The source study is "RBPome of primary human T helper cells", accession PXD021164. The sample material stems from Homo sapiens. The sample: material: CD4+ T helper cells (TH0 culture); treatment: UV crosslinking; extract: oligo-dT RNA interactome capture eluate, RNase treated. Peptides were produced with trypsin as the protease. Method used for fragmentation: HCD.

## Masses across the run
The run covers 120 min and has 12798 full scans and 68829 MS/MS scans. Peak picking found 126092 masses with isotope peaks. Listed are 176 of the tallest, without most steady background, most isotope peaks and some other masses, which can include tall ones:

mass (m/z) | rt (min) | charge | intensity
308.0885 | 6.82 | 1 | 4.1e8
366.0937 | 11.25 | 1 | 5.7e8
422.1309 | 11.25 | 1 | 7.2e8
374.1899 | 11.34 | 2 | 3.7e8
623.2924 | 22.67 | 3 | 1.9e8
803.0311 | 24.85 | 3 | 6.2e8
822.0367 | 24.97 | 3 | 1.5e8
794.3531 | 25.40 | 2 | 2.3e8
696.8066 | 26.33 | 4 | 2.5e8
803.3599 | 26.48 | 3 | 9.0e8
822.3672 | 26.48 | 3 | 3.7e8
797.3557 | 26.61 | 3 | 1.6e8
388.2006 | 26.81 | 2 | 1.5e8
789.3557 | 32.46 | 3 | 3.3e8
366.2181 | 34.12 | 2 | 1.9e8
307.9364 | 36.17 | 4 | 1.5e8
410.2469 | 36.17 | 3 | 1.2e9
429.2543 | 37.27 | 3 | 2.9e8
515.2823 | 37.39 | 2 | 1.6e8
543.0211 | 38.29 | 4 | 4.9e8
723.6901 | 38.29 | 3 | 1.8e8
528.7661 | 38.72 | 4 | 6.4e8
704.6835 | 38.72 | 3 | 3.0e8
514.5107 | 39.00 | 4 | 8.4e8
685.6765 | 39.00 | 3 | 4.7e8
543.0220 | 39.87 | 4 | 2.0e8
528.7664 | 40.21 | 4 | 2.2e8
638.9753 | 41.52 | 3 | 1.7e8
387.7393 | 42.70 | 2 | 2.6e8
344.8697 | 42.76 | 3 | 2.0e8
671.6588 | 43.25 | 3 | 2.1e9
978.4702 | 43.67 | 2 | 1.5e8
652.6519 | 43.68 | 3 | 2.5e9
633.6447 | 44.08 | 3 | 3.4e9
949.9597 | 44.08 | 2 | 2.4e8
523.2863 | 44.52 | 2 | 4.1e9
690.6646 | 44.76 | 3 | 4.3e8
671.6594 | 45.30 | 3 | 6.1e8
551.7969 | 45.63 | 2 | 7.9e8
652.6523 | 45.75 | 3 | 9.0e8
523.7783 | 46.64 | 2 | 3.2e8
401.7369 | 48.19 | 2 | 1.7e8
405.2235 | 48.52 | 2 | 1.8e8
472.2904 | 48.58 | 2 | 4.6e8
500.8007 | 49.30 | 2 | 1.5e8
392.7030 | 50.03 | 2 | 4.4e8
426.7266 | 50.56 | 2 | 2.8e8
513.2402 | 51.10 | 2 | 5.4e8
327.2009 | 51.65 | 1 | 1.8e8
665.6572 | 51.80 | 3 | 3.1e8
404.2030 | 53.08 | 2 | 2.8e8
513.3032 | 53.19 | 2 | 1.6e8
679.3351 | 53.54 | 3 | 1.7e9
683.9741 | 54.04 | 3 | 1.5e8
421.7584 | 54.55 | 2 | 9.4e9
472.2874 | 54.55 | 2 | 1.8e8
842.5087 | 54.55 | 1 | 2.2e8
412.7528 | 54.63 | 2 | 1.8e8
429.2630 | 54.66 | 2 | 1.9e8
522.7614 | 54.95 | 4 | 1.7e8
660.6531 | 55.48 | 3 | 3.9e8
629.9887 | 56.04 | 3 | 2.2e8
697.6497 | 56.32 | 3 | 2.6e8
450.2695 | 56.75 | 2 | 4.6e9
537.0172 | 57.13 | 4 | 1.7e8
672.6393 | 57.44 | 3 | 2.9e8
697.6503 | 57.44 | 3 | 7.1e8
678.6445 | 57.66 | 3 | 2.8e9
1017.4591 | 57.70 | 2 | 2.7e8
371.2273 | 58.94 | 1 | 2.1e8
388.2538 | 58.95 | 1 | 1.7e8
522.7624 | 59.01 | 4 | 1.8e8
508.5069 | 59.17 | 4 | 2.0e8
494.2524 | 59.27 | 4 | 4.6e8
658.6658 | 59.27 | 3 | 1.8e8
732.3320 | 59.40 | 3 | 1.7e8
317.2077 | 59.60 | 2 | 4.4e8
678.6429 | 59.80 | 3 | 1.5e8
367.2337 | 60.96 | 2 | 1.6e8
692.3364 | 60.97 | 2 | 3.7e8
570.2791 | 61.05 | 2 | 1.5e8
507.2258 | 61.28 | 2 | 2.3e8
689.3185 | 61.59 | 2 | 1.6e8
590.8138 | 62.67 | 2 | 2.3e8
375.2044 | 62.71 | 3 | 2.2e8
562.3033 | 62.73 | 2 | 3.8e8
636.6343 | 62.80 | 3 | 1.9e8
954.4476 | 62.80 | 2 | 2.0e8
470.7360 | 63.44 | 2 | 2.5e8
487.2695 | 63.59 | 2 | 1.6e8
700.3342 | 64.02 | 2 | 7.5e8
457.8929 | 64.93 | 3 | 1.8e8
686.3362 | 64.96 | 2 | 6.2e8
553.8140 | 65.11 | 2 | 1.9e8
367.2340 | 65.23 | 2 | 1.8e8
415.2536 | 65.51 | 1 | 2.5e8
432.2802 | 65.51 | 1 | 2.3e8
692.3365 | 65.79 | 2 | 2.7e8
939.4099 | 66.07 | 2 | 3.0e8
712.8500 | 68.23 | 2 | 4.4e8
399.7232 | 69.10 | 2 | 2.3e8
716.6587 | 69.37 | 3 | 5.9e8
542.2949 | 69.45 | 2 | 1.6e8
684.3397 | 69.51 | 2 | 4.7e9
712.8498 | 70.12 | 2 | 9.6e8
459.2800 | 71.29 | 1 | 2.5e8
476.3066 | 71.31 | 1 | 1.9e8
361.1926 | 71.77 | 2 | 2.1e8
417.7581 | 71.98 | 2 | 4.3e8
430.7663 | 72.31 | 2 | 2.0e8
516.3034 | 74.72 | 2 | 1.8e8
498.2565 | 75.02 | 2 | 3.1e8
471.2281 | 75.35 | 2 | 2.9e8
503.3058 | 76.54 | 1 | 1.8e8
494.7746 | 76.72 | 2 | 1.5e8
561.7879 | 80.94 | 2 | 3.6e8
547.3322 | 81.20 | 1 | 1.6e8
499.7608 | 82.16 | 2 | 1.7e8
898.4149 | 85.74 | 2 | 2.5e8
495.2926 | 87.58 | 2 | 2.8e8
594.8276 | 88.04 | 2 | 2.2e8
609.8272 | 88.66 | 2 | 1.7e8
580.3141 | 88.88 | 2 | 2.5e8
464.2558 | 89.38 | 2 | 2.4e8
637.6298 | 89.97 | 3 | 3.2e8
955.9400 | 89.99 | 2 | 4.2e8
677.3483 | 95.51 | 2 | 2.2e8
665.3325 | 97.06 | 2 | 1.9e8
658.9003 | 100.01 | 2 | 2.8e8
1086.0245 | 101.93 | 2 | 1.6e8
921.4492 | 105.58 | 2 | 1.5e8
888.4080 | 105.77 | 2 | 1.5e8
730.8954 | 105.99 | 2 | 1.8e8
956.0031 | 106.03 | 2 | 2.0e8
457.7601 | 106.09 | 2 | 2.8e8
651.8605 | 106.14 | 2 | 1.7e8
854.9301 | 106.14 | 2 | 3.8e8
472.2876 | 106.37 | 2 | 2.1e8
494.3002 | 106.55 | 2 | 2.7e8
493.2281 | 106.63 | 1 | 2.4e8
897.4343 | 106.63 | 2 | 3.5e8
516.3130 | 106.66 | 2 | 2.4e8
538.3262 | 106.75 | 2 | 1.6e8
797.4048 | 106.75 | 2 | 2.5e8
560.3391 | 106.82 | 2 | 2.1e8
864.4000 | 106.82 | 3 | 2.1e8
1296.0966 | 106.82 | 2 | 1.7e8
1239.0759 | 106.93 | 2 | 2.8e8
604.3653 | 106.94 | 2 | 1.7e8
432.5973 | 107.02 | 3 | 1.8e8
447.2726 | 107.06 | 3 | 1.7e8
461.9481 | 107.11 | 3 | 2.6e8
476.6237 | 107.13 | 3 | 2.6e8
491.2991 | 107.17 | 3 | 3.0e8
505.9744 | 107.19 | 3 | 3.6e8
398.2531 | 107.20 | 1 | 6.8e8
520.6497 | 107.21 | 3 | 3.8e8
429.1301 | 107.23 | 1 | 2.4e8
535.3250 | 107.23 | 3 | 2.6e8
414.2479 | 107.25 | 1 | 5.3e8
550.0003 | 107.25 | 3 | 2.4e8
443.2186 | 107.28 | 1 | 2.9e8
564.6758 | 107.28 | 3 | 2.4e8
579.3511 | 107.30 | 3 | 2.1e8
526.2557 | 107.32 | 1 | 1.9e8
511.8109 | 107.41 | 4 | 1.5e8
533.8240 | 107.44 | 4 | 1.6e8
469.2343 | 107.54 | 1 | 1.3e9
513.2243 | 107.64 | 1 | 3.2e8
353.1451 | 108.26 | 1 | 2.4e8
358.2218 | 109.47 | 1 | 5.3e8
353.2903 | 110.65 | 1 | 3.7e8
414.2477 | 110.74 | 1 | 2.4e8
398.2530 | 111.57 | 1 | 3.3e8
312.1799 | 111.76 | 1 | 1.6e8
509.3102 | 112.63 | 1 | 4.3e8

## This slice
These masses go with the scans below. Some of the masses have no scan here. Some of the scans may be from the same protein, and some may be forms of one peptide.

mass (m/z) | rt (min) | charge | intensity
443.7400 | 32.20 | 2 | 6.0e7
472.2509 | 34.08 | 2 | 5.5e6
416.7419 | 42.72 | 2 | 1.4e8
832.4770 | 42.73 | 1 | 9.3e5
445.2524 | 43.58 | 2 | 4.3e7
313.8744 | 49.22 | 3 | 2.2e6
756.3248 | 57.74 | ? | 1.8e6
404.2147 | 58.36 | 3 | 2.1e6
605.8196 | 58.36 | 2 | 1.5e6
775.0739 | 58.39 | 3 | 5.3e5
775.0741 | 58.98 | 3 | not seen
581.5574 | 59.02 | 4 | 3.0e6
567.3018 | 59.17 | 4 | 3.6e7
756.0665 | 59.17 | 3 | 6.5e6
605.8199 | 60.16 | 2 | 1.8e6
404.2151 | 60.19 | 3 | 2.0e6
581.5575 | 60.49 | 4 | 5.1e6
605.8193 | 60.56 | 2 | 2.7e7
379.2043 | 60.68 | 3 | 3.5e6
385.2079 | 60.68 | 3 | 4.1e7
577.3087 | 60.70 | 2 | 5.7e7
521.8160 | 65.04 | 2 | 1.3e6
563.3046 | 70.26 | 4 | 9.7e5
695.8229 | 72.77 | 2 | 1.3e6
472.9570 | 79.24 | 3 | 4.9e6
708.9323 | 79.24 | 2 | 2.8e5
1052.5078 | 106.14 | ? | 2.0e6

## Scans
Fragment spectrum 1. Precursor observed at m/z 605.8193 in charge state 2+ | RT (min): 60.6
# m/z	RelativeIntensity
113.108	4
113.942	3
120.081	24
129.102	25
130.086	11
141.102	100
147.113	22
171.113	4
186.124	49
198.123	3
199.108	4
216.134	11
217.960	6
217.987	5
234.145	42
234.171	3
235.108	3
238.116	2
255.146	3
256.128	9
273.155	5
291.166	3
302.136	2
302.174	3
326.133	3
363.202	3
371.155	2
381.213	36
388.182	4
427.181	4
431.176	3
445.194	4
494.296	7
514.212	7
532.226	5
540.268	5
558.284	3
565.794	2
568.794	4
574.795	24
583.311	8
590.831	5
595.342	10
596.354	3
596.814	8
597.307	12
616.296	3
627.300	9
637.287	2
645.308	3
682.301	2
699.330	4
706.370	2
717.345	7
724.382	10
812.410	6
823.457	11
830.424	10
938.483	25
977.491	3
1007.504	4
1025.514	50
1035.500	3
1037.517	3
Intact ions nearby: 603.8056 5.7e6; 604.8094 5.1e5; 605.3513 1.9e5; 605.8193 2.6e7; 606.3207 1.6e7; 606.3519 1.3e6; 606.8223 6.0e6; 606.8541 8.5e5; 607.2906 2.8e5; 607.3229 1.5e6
Leading candidate: (+57.02)-KSDVETIFSK, 65%; or K(+57.02)SDVETIFSK, 25%
Assignments for the first candidate:
Imm-F	120.081
y1-H2O	129.102
y1-NH3	130.086
y1	147.113
b1	186.124
y2-H2O	216.134
y2	234.145
internal-FS	235.108
b2-H2O	255.146
b2-NH3	256.128
b2	273.155
internal-SDV	302.136
y3-H2O	363.202
b3-NH3	371.155
y3	381.213
b3	388.182
internal-SDVE	431.176
internal-DVET	445.194
y4	494.296
y5	595.342
precursor-H2O 2+	596.814
precursor-NH3 2+	597.307
b5	616.296
b6-H2O	699.330
y6-H2O	706.370
b6	717.345
y6	724.382
b7-H2O	812.410
y7	823.457
b7	830.424
y8	938.483
b8	977.491
y9-H2O	1007.504
y9	1025.514

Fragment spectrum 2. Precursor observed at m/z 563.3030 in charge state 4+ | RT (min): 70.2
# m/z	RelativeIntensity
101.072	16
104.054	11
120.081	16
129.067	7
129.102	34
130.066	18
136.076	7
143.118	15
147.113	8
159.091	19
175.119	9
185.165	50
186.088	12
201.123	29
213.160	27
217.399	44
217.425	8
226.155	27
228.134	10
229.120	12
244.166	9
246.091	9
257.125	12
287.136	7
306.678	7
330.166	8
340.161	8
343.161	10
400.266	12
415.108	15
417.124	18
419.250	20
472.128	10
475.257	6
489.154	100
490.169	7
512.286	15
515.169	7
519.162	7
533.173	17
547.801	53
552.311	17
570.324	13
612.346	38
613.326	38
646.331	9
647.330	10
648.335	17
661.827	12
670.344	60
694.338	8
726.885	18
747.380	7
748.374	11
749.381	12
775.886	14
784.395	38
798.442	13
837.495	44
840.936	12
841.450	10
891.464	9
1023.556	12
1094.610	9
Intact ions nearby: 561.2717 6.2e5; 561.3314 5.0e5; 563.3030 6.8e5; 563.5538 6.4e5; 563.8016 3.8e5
Leading candidate: VLAGQTLDINMAGEPKPDRPK, 99%
Assignments:
Imm-Q	101.072
Imm-M	104.054
internal-AG	129.067
y1-H2O	129.102
y1	147.113
a2	185.165
internal-GQ	186.088
internal-LD-CO	201.123
b2	213.160
y2-H2O	226.155
internal-IN	228.134
internal-LD	229.120
y2	244.166
internal-NM	246.091
internal-AGQ	257.125
internal-GQT	287.136
y5 2+	306.678
internal-TLD	330.166
internal-DIN	343.161
y3	400.266
y7 2+	419.250
y8-NH3 2+	475.257
y9 2+	512.286
y10 2+	547.801
b6-H2O	552.311
b6	570.324
y5	612.346
y11 2+	613.326
y12-NH3 2+	661.827
y12 2+	670.344
y13 2+	726.885
y14-NH3 2+	775.886
y14 2+	784.395
b8	798.442
y7	837.495
y15 2+	840.936
y16 2+	891.464
y9	1023.556

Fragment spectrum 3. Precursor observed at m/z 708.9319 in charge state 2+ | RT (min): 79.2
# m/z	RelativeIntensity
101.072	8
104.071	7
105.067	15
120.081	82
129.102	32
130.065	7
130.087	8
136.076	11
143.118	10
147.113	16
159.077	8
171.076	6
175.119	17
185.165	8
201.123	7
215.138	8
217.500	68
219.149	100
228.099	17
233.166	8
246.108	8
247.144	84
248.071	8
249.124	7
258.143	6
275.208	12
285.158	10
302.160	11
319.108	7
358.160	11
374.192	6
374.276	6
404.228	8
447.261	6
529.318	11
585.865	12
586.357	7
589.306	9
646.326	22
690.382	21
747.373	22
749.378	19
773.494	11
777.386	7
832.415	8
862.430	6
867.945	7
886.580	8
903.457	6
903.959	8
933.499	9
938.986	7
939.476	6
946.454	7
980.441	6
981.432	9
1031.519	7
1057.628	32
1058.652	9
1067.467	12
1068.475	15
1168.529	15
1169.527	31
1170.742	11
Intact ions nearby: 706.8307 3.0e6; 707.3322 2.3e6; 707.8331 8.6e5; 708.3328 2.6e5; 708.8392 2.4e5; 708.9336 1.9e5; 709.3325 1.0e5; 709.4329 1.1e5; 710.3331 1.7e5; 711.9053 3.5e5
Leading candidate: VFIGNLNTALVKK, 80%; or VFIGNLNTAIVKK, 15%
Assignments for the first candidate:
Imm-F	120.081
y1-H2O	129.102
y1-NH3	130.087
y1	147.113
a2	219.149
b2	247.144
y2	275.208
internal-IGN	285.158
y3	374.276
y10 2+	529.318
y11 2+	585.865
y7	773.494
y8	886.580
y10	1057.628
y11	1170.742

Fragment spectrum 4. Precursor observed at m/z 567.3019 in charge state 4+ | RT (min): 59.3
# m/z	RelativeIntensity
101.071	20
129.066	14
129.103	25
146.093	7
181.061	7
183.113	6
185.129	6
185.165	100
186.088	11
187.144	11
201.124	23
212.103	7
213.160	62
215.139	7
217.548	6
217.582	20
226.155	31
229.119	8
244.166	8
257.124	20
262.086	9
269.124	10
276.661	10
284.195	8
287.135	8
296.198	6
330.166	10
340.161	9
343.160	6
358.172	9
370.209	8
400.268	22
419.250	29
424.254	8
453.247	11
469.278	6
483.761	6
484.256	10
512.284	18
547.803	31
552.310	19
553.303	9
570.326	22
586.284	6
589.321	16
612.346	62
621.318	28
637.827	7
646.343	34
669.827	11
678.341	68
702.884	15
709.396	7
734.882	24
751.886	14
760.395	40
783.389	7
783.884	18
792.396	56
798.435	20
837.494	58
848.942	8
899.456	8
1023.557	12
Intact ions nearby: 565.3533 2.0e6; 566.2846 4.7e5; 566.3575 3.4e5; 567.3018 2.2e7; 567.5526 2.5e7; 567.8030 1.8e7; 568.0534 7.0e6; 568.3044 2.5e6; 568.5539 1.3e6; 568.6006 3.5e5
Relative to scan 2, this peptide measures about 16.00 Da heavier. Shared peaks include scan 2's y2, y3, y5, y7, y7 2+, y9, y9 2+ and y10 2+. Moved by the same mass, divided by the ion's charge: that scan's y11 2+ to 621.318, y12 2+ to 678.341, y13 2+ to 734.882, y14 2+ to 792.396, y15 2+ to 848.942.
Leading candidate: VLAGQTLDINM(+15.99)AGEPKPDRPK, 99%
Assignments:
Imm-Q	101.071
internal-AG	129.066
y1-H2O	129.103
internal-LA	185.129
a2	185.165
internal-GQ	186.088
internal-TL-CO	187.144
internal-LD-CO	201.124
b2	213.160
internal-TL	215.139
y2-H2O	226.155
internal-LD	229.119
y2	244.166
internal-AGQ	257.124
internal-NM(+15.99)	262.086
internal-GQT-H2O	269.124
b3	284.195
internal-GQT	287.135
internal-TLD	330.166
internal-DIN	343.160
internal-AGQT	358.172
internal-LAGQ	370.209
y3	400.268
y7 2+	419.250
b5	469.278
y9 2+	512.284
y10 2+	547.803
b6-H2O	552.310
b6-NH3	553.303
b6	570.326
y11-CH4SO 2+	589.321
y5	612.346
y11 2+	621.318
y12-CH4SO 2+	646.343
y12-NH3 2+	669.827
y12 2+	678.341
y13-CH4SO 2+	702.884
y13 2+	734.882
y14-CH4SO 2+	760.395
y14-H2O 2+	783.389
y14-NH3 2+	783.884
y14 2+	792.396
b8	798.435
y7	837.494
y15 2+	848.942
y16 2+	899.456
y9	1023.557

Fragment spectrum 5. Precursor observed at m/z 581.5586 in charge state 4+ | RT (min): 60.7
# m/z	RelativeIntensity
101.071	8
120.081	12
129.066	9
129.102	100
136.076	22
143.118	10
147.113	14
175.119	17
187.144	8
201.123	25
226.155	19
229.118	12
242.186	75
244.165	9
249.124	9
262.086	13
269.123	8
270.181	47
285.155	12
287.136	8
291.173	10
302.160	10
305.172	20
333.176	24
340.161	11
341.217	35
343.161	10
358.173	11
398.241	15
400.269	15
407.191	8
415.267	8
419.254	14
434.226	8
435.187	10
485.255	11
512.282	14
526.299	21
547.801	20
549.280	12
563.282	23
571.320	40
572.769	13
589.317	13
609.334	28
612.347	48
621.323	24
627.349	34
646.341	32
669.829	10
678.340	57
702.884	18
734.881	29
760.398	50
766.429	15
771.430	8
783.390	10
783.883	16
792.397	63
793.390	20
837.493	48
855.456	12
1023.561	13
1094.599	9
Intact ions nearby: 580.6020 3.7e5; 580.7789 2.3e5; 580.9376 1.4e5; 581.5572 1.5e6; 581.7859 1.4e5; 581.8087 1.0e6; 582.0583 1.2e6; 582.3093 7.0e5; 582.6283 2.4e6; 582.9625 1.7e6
Compared with scan 4, the neutral mass is about 57.03 Da heavier. Shared peaks include scan 4's y7 2+, y9, y9 2+, y10 2+, y11 2+, y12 2+, y13 2+ and y14 2+. Moved by the same mass: that scan's b2 to 270.181, b3 to 341.217, b5 to 526.299, b6 to 627.349, b8 to 855.456.
Leading candidate: (+57.02)-VLAGQTLDINM(+15.99)AGEPKPDRPK, 75%
Assignments:
Imm-Q	101.071
internal-AG	129.066
a1	129.102
y1	147.113
internal-LD-CO	201.123
y2-H2O	226.155
internal-LD	229.118
a2	242.186
y2	244.165
internal-NM(+15.99)	262.086
internal-GQT-H2O	269.123
b2	270.181
internal-GQT	287.136
b3	341.217
internal-DIN	343.161
internal-AGQT	358.173
b4	398.241
y3	400.269
y7 2+	419.254
y9 2+	512.282
b5	526.299
y10 2+	547.801
y11-CH4SO 2+	589.317
b6-H2O	609.334
y5	612.347
y11 2+	621.323
b6	627.349
y12-CH4SO 2+	646.341
y12-NH3 2+	669.829
y12 2+	678.340
y13-CH4SO 2+	702.884
y13 2+	734.881
y14-CH4SO 2+	760.398
y14-H2O 2+	783.390
y14-NH3 2+	783.883
y14 2+	792.397
y7	837.493
b8	855.456
y9	1023.561
y10	1094.599

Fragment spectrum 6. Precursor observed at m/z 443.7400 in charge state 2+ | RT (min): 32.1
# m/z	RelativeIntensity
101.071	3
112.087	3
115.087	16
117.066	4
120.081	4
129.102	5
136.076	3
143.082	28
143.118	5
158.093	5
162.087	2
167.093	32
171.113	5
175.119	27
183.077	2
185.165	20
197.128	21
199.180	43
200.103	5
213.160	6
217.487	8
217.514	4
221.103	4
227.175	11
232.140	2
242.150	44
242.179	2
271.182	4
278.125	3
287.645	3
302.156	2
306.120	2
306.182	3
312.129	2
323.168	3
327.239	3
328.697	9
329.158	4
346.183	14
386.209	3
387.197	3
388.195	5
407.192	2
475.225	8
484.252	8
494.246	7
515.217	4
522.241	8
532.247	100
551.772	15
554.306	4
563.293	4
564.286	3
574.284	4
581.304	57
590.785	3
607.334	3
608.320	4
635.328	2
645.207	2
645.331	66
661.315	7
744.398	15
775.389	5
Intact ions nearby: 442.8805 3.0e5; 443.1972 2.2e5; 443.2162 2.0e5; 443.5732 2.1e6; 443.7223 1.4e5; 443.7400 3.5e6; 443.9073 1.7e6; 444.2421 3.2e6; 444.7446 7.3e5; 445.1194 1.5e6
Leading candidate: AAVLGENGR, 99%
Assignments:
Imm-R-NH3	112.087
a2	115.087
b2	143.082
internal-AV-CO	143.118
y1-NH3	158.093
internal-AV	171.113
y1	175.119
internal-VL-CO	185.165
internal-VL	213.160
y2	232.140
b3	242.150
y6 2+	323.168
y3-NH3	329.158
y3	346.183
y4	475.225
y5-NH3	515.217
y5	532.247
y6	645.331
y7	744.398

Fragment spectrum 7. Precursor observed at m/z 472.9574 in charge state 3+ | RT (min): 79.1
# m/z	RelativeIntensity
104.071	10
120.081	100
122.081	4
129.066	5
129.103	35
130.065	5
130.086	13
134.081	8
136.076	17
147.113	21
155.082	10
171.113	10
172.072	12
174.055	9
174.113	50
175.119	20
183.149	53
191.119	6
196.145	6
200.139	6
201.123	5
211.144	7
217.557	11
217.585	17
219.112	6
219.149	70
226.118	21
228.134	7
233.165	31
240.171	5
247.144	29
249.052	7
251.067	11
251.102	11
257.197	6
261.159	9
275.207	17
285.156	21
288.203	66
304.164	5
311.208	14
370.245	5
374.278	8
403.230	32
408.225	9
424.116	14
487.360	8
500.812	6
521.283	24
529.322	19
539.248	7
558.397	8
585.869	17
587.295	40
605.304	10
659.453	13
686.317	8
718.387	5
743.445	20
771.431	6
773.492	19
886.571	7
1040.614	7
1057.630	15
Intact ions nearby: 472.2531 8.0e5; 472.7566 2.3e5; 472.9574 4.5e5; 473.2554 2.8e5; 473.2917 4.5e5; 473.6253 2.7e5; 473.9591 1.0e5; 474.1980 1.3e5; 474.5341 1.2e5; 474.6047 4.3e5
Leading candidate: VFIGNLNTALVKK, 80%; or VFIGNLNTAIVKK, 15%
Assignments for the first candidate:
Imm-F	120.081
y1-H2O	129.103
y1-NH3	130.086
y1	147.113
a2	219.149
b2	247.144
y2-H2O	257.197
y2	275.207
internal-IGN	285.156
y3	374.278
y4	487.360
y9 2+	500.812
y10 2+	529.322
y5	558.397
y11 2+	585.869
y6	659.453
y7	773.492
y8	886.571
y10-NH3	1040.614
y10	1057.630

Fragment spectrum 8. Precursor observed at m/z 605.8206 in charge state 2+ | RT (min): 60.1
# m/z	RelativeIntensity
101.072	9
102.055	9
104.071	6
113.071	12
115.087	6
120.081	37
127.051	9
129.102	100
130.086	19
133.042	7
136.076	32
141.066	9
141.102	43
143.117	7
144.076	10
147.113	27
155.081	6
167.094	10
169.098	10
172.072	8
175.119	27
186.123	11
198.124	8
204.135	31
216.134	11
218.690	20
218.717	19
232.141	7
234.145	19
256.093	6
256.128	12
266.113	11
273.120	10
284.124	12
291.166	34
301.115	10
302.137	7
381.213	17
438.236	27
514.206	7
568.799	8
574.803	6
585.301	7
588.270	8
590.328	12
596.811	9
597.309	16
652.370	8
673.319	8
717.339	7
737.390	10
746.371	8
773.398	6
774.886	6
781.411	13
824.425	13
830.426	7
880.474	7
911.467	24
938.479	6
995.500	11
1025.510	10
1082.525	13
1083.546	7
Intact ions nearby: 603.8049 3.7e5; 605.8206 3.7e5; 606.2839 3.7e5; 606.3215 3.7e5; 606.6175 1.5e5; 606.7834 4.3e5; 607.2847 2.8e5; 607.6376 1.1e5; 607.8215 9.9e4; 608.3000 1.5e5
Leading candidate: KSDVE(+57.02)TIFSK, 60%
Assignments:
Imm-F	120.081
y1-H2O	129.102
y1-NH3	130.086
y1	147.113
b2-H2O	198.124
b2	216.134
y2	234.145
internal-SDV-H2O	284.124
internal-SDV	302.137
y3	381.213
precursor-H2O 2+	596.811
precursor-NH3 2+	597.309
b6	717.339
y6	781.411
b7	830.426
y7	880.474
y8	995.500
y9	1082.525

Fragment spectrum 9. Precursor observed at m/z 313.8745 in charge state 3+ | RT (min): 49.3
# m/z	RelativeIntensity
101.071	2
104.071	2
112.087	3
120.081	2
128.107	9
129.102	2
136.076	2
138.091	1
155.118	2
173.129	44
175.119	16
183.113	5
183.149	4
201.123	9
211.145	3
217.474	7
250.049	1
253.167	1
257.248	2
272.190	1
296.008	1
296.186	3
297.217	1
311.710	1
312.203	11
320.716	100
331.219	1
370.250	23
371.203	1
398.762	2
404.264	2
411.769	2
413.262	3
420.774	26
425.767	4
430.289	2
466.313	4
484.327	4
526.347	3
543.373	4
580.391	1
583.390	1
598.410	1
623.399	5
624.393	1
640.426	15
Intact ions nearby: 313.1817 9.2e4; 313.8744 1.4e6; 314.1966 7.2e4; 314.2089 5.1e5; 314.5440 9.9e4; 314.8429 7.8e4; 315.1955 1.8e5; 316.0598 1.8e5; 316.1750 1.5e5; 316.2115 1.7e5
Leading candidate: VTVPLVRR, 99%
Assignments:
Imm-R-NH3	112.087
a2	173.129
y1	175.119
b2-H2O	183.113
internal-PL-CO	183.149
b2	201.123
internal-PL	211.145
y4 2+	272.190
y5-NH3 2+	312.203
y5 2+	320.716
y2	331.219
y6 2+	370.250
y7-H2O 2+	411.769
y3-NH3	413.262
y7 2+	420.774
y3	430.289
internal-PLVR	466.313
y4-NH3	526.347
y4	543.373
y5-NH3	623.399
y5	640.426

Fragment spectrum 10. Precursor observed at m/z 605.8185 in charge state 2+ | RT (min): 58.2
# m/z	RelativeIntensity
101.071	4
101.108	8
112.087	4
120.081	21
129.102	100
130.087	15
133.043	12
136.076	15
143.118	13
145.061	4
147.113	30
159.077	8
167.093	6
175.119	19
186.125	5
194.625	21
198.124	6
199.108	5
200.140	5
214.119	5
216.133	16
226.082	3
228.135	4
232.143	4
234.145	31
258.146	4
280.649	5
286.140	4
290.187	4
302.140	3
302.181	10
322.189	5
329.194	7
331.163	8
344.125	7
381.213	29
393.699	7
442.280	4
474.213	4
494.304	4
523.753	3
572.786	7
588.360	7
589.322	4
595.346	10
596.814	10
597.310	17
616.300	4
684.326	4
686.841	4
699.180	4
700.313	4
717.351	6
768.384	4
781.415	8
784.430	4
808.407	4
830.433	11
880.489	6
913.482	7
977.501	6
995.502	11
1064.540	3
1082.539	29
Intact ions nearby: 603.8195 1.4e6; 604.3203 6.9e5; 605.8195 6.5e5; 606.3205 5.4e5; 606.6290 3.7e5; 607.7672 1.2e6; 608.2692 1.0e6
Leading candidate: KSDVE(+57.02)TIFSK, 90%
Assignments:
a1	101.108
Imm-F	120.081
y1-H2O	129.102
y1-NH3	130.087
y1	147.113
b2-H2O	198.124
b2-NH3	199.108
b2	216.133
y2	234.145
internal-VE(+57.02)-CO	258.146
internal-VE(+57.02)	286.140
b3	331.163
y3	381.213
y4	494.304
b9-H2O 2+	523.753
y5	595.346
precursor-H2O 2+	596.814
precursor-NH3 2+	597.310
b5	616.300
b6-NH3	700.313
b6	717.351
y6	781.415
b7	830.433
y7	880.489
b8	977.501
y8	995.502
b9	1064.540
y9	1082.539

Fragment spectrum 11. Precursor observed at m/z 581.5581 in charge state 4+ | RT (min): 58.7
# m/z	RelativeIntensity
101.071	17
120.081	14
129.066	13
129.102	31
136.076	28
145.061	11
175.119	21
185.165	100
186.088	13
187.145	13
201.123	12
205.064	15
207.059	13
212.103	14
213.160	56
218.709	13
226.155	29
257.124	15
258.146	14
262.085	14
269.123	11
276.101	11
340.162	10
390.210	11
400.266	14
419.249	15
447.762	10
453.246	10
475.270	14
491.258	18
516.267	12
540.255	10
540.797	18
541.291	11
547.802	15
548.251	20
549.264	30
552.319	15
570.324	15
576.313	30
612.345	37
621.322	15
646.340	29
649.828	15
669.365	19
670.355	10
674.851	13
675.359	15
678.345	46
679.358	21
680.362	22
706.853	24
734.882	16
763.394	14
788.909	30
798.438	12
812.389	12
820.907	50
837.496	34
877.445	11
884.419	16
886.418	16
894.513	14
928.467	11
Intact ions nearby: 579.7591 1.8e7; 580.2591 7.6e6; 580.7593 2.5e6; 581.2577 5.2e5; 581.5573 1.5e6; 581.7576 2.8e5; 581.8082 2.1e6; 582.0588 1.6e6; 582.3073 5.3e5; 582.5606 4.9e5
Leading candidate: VLAGQTLDINM(+15.99)AGE(+57.02)PKPDRPK, 45%; or VLAGQTLDINM(+15.99)AGEPKPD(+57.02)RPK, 10%; or VLAGQTLDINM(+15.99)AGEPK(+57.02)PDRPK, 10%
Assignments for the first candidate:
Imm-Q	101.071
y1-H2O	129.102
a2	185.165
b2	213.160
y2-H2O	226.155
internal-AGQ	257.124
internal-M(+15.99)AG	276.101
y3	400.266
y7 2+	419.249
y9 2+	540.797
b6-H2O	552.319
b6	570.324
y10 2+	576.313
y5	612.345
y11 2+	649.828
y12-CH4SO 2+	674.851
y12 2+	706.853
y13 2+	763.394
y14-CH4SO 2+	788.909
b8	798.438
y14-NH3 2+	812.389
y14 2+	820.907
y7	837.496
y15 2+	877.445

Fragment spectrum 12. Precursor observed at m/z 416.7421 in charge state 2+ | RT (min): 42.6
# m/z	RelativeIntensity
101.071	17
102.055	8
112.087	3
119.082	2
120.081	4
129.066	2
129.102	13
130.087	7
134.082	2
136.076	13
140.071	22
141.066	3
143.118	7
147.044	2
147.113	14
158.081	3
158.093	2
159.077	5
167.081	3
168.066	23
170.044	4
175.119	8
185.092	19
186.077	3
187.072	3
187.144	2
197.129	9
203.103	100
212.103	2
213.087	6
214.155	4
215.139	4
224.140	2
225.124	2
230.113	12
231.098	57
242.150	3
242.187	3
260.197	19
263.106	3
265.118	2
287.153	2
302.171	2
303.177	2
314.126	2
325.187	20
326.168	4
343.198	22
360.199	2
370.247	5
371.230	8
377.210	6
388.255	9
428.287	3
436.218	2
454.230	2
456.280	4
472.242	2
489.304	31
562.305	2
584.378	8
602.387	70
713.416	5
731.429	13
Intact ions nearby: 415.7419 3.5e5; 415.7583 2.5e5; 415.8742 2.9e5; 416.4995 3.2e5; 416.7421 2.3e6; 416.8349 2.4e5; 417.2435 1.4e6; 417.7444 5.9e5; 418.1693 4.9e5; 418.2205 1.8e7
Leading candidate: TELTQIK, 99%
Assignments:
Imm-Q	101.071
Imm-E	102.055
y1-H2O	129.102
y1-NH3	130.087
y1	147.113
internal-LT-CO	187.144
internal-LT-H2O	197.129
a2	203.103
internal-TQ-H2O	212.103
b2-H2O	213.087
internal-QI-CO	214.155
internal-LT	215.139
internal-TQ	230.113
b2	231.098
internal-QI	242.150
y2-H2O	242.187
y2	260.197
internal-LTQ-H2O	325.187
b3-H2O	326.168
internal-LTQ	343.198
y3-H2O	370.247
y3-NH3	371.230
y3	388.255
internal-LTQI	456.280
internal-ELTQ	472.242
y4	489.304
y5-H2O	584.378
y5	602.387
y6-H2O	713.416
y6	731.429

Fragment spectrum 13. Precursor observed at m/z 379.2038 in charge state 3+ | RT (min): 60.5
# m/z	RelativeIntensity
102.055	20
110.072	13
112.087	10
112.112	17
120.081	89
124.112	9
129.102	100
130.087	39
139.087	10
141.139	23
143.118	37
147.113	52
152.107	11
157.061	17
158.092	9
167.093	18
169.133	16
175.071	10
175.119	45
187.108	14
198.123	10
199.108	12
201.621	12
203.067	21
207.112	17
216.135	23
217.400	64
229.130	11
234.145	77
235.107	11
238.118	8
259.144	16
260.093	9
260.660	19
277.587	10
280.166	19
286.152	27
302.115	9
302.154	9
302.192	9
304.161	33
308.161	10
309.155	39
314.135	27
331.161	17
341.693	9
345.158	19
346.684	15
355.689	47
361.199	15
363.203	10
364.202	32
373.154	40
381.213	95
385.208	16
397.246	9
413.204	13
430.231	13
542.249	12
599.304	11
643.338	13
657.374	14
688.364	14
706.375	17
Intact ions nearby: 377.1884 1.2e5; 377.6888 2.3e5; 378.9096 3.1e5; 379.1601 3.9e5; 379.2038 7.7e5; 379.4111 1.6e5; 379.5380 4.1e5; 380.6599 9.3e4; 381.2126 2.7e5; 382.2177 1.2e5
Compared with scan 10, the neutral mass is about 75.03 Da lighter. The peaks in common include scan 10's b2, b3, y1, y2 and y3. Moved by the same mass: scan 10's y6 to 706.375.
Leading candidate: KSDVET(-18.01)IFSK, 55%; or KSDVE(-18.01)TIFSK, 30%
Assignments for the first candidate:
Imm-E	102.055
Imm-F	120.081
y1-H2O	129.102
y1-NH3	130.087
y1	147.113
b2-H2O	198.123
b2-NH3	199.108
b2	216.135
y2	234.145
y5-H2O 2+	280.166
b3-NH3	314.135
b3	331.161
y3-H2O	363.203
y3	381.213
b4-NH3	413.204
b4	430.231
b5-NH3	542.249
y6-H2O	688.364
y6	706.375

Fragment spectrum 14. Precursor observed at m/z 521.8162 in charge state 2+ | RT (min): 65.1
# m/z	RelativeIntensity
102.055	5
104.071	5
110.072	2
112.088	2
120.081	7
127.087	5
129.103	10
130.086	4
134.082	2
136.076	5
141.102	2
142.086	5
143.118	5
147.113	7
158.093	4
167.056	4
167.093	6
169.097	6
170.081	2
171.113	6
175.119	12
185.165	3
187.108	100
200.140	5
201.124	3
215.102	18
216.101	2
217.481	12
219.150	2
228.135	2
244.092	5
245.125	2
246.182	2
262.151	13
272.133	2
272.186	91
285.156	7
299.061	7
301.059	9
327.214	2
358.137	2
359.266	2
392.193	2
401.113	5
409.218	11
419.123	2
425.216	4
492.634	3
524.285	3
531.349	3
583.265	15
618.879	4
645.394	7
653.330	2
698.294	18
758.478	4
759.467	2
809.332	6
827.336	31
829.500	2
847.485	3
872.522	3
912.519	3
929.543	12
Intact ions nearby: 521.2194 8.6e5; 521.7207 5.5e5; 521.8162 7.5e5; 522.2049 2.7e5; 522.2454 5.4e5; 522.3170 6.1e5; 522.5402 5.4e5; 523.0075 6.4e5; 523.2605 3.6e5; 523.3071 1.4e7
Leading candidate: IGNLNTALVK, 80%; or IGNLNTAIVK, 10%
Assignments for the first candidate:
y1-H2O	129.103
y1-NH3	130.086
a2	143.118
y1	147.113
b2	171.113
y2	246.182
b3	285.156
y3	359.266
y5	531.349
y6	645.394
y7	758.478
y8	872.522
y9-NH3	912.519
y9	929.543

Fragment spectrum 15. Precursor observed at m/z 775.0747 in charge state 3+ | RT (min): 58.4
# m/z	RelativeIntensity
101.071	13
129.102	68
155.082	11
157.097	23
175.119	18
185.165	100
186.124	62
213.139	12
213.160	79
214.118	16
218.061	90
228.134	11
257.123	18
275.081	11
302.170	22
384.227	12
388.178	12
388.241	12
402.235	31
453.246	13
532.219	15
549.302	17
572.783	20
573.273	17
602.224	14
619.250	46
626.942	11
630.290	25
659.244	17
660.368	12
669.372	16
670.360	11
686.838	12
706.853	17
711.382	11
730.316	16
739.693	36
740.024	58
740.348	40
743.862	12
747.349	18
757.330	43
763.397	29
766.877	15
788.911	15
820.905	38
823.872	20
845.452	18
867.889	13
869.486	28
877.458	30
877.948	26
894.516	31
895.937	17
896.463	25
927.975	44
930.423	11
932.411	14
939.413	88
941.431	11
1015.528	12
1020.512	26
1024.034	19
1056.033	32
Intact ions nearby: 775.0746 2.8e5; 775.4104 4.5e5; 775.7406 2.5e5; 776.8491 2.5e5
Leading candidate: VLAGQTLDINM(+15.99)AGEPKPD(+57.02)RPK, 35%
Assignments:
Imm-Q	101.071
y1-H2O	129.102
a2	185.165
b2	213.160
internal-AGQ	257.123
y5	669.372
y12 2+	706.853
y13 2+	763.397
y14-CH4SO 2+	788.911
y14 2+	820.905
y15-CH4SO 2+	845.452
y15 2+	877.458
y7	894.516
y16 2+	927.975
y18 2+	1020.512
y19-CH4SO 2+	1024.034
y19 2+	1056.033

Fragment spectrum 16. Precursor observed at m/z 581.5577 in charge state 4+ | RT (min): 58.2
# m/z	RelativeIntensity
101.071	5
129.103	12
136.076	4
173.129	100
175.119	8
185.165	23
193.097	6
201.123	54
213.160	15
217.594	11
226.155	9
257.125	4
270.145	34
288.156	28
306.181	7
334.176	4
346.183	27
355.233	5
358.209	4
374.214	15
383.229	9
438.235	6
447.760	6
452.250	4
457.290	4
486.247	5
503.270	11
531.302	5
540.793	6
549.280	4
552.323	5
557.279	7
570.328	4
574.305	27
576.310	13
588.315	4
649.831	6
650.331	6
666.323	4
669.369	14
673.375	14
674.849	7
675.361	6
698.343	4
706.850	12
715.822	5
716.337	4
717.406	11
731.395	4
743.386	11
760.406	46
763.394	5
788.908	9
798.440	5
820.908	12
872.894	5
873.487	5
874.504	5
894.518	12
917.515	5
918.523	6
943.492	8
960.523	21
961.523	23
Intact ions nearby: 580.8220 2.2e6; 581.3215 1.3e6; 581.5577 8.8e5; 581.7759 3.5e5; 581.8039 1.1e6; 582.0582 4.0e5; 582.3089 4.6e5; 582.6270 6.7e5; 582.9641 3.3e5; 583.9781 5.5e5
Against scan 4, the neutral mass is about 57.02 Da heavier. Recurring here: scan 4's b2, b6 and b8. Moved by the same mass, divided by the ion's charge: that scan's y5 to 669.369, y7 to 894.518, y7 2+ to 447.760, y9 2+ to 540.793, y10 2+ to 576.310.
Leading candidate: VLAGQTLDINM(+15.99)AGEPKPD(+57.02)RPK, 60%
Assignments:
Imm-Q	101.071
y1-H2O	129.103
a2	185.165
b2	213.160
y2-H2O	226.155
internal-AGQ	257.125
y7 2+	447.760
b5-NH3	452.250
y8-H2O 2+	503.270
y9 2+	540.793
b6-H2O	552.323
b6	570.328
y10 2+	576.310
y11 2+	649.831
y11 2+ iso1	650.331
y5	669.369
y12-CH4SO 2+	674.849
y12-NH3 2+	698.343
y12 2+	706.850
y13-CH4SO 2+	731.395
y13 2+	763.394
y14-CH4SO 2+	788.908
b8	798.440
y14 2+	820.908
y7	894.518

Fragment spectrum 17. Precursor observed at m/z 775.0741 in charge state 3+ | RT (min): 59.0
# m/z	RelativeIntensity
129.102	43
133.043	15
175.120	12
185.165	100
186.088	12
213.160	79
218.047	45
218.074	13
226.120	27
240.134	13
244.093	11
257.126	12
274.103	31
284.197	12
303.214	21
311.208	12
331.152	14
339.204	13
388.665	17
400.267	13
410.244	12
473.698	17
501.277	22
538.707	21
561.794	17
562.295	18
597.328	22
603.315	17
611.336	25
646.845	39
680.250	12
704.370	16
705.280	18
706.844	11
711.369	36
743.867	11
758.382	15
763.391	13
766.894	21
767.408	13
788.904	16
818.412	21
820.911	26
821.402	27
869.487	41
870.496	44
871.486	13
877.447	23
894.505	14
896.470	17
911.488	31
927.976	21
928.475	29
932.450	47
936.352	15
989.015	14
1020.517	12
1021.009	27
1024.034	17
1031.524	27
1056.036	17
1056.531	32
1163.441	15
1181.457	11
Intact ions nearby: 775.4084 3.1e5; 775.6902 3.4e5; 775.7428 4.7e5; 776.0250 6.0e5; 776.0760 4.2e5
Leading candidate: VLAGQTLDINM(+15.99)AGEPKPD(+57.02)RPK, 25%; or VLAGQTLDINM(+15.99)AGE(+57.02)PKPDRPK, 5%; or VLAGQTLDINM(+15.99)AGEPK(+57.02)PDRPK, 5%
Assignments for the first candidate:
y1-H2O	129.102
a2	185.165
b2	213.160
internal-AGQ	257.126
b3	284.197
y3	400.267
y12 2+	706.844
y13 2+	763.391
y14-CH4SO 2+	788.904
y14 2+	820.911
y15 2+	877.447
y7	894.505
y16 2+	927.976
y16 2+ iso1	928.475
y18 2+	1020.517
y19-CH4SO 2+	1024.034
b19-H2O 2+	1031.524
y19 2+	1056.036
y19 2+ iso1	1056.531

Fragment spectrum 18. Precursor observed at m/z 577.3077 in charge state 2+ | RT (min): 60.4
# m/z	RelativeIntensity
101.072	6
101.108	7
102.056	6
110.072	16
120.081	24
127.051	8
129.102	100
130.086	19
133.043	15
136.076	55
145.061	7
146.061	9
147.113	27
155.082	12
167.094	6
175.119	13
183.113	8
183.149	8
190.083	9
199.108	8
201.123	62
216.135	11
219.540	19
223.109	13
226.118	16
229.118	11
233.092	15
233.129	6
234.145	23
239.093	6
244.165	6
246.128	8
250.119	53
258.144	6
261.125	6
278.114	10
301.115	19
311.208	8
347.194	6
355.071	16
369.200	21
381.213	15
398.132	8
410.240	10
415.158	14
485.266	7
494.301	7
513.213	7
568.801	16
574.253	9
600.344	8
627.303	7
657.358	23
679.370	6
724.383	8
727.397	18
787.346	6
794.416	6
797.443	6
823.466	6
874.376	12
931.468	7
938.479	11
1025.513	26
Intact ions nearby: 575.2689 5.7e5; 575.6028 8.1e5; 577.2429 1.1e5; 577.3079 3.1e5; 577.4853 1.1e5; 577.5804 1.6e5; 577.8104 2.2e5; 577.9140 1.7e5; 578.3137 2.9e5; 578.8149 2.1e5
Compared with scan 10, the neutral mass is about 57.02 Da lighter. Recurring here: that scan's b2, y1, y2, y3 and y4. Moved by the same mass: that scan's y6 to 724.383, y7 to 823.466, y8 to 938.479, y9 to 1025.513.
Leading candidate: KSDVETIFSK, 99%
Assignments:
a1	101.108
Imm-E	102.056
Imm-F	120.081
y1-H2O	129.102
y1-NH3	130.086
y1	147.113
b2-NH3	199.108
b2	216.135
y2	234.145
y3	381.213
y4	494.301
precursor-NH3 2+	568.801
y6	724.383
y7	823.466
y8	938.479
y9	1025.513

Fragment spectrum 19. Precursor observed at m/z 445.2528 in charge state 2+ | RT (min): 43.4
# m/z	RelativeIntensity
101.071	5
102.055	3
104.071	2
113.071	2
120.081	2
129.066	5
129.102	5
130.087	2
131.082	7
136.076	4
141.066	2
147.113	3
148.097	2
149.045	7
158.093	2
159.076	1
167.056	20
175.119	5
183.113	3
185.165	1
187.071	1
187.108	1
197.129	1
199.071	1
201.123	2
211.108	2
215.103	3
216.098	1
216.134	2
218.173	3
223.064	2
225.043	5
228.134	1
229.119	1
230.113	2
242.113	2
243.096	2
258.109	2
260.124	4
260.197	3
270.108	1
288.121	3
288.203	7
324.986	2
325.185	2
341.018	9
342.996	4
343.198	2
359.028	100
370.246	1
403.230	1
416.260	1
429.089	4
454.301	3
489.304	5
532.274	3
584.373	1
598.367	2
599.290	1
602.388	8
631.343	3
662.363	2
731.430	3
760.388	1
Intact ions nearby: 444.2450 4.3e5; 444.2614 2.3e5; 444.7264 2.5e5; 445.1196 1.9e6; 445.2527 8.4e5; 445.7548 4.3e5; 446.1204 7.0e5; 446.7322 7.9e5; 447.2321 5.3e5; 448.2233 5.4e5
Leading candidate: (+57.02)-TELTQIK, 40%
Assignments:
Imm-Q	101.071
Imm-E	102.055
y1-H2O	129.102
y1-NH3	130.087
a1	131.082
y1	147.113
b1	159.076
a2	260.124
y2	260.197
b2-H2O	270.108
b2	288.121
y3-H2O	370.246
y4	489.304
y5-H2O	584.373
y5	602.388
y6	731.430

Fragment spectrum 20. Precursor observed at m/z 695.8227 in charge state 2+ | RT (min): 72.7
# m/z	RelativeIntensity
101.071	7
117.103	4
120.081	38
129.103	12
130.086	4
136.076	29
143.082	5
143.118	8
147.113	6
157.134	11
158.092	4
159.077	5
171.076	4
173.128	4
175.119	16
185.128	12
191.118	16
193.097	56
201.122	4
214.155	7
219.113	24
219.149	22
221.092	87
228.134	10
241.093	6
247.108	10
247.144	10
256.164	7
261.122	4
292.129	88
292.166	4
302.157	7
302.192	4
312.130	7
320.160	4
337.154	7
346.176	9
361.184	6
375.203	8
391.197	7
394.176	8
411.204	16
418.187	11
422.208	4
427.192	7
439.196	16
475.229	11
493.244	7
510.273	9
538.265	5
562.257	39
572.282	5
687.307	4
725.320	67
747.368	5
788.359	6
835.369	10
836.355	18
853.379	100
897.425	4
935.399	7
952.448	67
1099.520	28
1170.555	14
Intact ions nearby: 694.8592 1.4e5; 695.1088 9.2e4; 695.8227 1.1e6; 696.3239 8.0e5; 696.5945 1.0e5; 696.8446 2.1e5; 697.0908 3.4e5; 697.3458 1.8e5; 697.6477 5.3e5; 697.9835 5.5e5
Leading candidate: GYAFVQYSNE(+57.02)R, 90%
Assignments:
Imm-Q	101.071
Imm-F	120.081
Imm-Y	136.076
y1-NH3	158.092
y1	175.119
internal-AF-CO	191.118
a2	193.097
internal-AF	219.113
internal-FV-CO	219.149
b2	221.092
internal-VQ	228.134
internal-FV	247.144
b3	292.129
y2	361.184
internal-FVQ	375.203
internal-VQY	391.197
a4	411.204
y6-H2O 2+	418.187
y6 2+	427.192
b4	439.196
y3	475.229
a5	510.273
b5	538.265
y4	562.257
precursor-NH3 2+	687.307
y5	725.320
y6-H2O	835.369
y6-NH3	836.355
y6	853.379
y7	952.448
y8	1099.520
y9	1170.555

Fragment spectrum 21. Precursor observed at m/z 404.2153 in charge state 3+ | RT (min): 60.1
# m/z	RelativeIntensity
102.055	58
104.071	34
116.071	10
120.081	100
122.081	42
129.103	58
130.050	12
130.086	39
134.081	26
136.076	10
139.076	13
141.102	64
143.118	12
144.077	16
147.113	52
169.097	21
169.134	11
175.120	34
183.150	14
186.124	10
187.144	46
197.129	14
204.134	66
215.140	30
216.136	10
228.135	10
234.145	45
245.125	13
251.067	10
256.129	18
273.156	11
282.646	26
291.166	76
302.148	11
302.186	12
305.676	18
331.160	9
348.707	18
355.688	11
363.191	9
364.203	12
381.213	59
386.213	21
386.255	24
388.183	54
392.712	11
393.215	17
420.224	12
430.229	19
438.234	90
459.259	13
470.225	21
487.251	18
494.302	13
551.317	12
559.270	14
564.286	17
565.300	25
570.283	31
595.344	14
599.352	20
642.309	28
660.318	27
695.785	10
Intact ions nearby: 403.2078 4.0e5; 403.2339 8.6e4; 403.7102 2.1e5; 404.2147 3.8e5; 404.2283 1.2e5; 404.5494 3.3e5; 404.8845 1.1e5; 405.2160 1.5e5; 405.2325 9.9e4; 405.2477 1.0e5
Same neutral mass as scan 10, at another charge, but 2 min later. A modification may sit on another residue here, which would move the fragments between the two sites. The peaks in common include that scan's y1, y2, y3, y4 and y5.
Leading candidate: (+57.02)-KSDVETIFSK, 70%
Assignments:
Imm-E	102.055
Imm-F	120.081
y1-H2O	129.103
y1-NH3	130.086
y1	147.113
b1	186.124
y2-H2O	216.136
y2	234.145
b2-NH3	256.129
b2	273.156
y3	381.213
b3	388.183
a4	459.259
b4-NH3	470.225
b4	487.251
y4	494.302
y5	595.344

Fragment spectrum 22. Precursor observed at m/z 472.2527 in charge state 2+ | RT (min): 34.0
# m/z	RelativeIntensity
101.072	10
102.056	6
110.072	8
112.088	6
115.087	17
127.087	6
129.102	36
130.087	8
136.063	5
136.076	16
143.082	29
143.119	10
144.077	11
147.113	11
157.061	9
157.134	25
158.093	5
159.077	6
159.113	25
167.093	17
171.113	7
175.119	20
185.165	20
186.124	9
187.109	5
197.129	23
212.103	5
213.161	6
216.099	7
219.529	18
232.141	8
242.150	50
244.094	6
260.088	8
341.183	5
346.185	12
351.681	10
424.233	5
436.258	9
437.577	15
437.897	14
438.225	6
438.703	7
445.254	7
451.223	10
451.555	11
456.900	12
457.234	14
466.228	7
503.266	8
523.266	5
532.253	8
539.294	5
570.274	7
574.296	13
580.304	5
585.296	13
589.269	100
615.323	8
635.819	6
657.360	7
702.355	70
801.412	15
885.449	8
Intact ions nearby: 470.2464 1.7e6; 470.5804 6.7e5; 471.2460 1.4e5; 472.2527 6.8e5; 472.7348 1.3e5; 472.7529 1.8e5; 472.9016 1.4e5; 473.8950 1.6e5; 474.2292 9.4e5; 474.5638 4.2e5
Against scan 6, the neutral mass is about 57.03 Da heavier. Shared peaks include that scan's b2, b3, y1, y2 and y3. Shifted by that mass, divided by the ion's charge: scan 6's y4 to 532.253, y5 to 589.269, y6 to 702.355, y6 2+ to 351.681.
Leading candidate: AAVLGE(+57.02)NGR, 90%
Assignments:
Imm-R-NH3	112.088
a2	115.087
b2	143.082
y1-NH3	158.093
y1	175.119
y2	232.141
b3	242.150
y3	346.185
y6 2+	351.681
y4	532.253
b6-H2O	580.304
y5	589.269
y6	702.355

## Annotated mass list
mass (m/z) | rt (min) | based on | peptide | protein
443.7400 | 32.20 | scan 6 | AAVLGENGR | RALY
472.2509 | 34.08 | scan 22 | AAVLGE(+57.02)NGR | RALY
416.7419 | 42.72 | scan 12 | TELTQIK | RALY
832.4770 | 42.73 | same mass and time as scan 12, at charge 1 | TELTQIK | RALY
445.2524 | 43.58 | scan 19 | (+57.02)-TELTQIK (only a guess) | RALY, if the peptide is right
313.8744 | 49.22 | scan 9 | VTVPLVRR | RALY
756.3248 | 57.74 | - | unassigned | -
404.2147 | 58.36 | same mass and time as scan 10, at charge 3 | KSDVE(+57.02)TIFSK | RALY
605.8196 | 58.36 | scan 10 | KSDVE(+57.02)TIFSK | RALY
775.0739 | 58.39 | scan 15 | VLAGQTLDINM(+15.99)AGEPKPD(+57.02)RPK (only a guess) | RALY, if the peptide is right
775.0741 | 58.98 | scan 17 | VLAGQTLDINM(+15.99)AGEPKPD(+57.02)RPK (only a guess) | RALY, if the peptide is right
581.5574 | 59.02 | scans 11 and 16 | VLAGQTLDINM(+15.99)AGEPKPD(+57.02)RPK (uncertain) | RALY, if the peptide is right
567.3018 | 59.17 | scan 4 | VLAGQTLDINM(+15.99)AGEPKPDRPK | RALY
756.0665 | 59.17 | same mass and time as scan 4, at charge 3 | VLAGQTLDINM(+15.99)AGEPKPDRPK | RALY
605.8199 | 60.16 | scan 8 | KSDVE(+57.02)TIFSK (uncertain) | RALY, if the peptide is right
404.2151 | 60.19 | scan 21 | (+57.02)-KSDVETIFSK (uncertain) | RALY, if the peptide is right
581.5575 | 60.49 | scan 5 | (+57.02)-VLAGQTLDINM(+15.99)AGEPKPDRPK (uncertain) | RALY, if the peptide is right
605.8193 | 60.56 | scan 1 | (+57.02)-KSDVETIFSK (site uncertain) | RALY
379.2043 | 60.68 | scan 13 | KSDVET(-18.01)IFSK (site uncertain) | RALY
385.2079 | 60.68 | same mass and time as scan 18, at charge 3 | KSDVETIFSK | RALY
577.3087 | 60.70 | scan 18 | KSDVETIFSK | RALY
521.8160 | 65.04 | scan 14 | IGNLNTALVK (I or L uncertain) | RALY (or a close relative)
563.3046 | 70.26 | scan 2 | VLAGQTLDINMAGEPKPDRPK | RALY
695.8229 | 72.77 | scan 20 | GYAFVQYSNE(+57.02)R | RALY
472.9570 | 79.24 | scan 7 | VFIGNLNTALVKK (I or L uncertain) | RALY (or a close relative)
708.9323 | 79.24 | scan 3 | VFIGNLNTALVKK (I or L uncertain) | RALY (or a close relative)
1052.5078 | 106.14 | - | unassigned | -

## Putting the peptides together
- Scans 1, 2, 3, 4, 6, 7, 9, 10, 12, 13, 14, 18, 20 and 22: 8 peptides of RNA-binding protein Raly (RALY, Q9UKM9). These scans cover residues 23-44, 56-66, 70-99, 150-157 and 192-198 of its 306 residues. 2 of the peptides could also come from a close relative. Scans 5, 8, 11, 15, 16, 17, 19 and 21 may belong here too.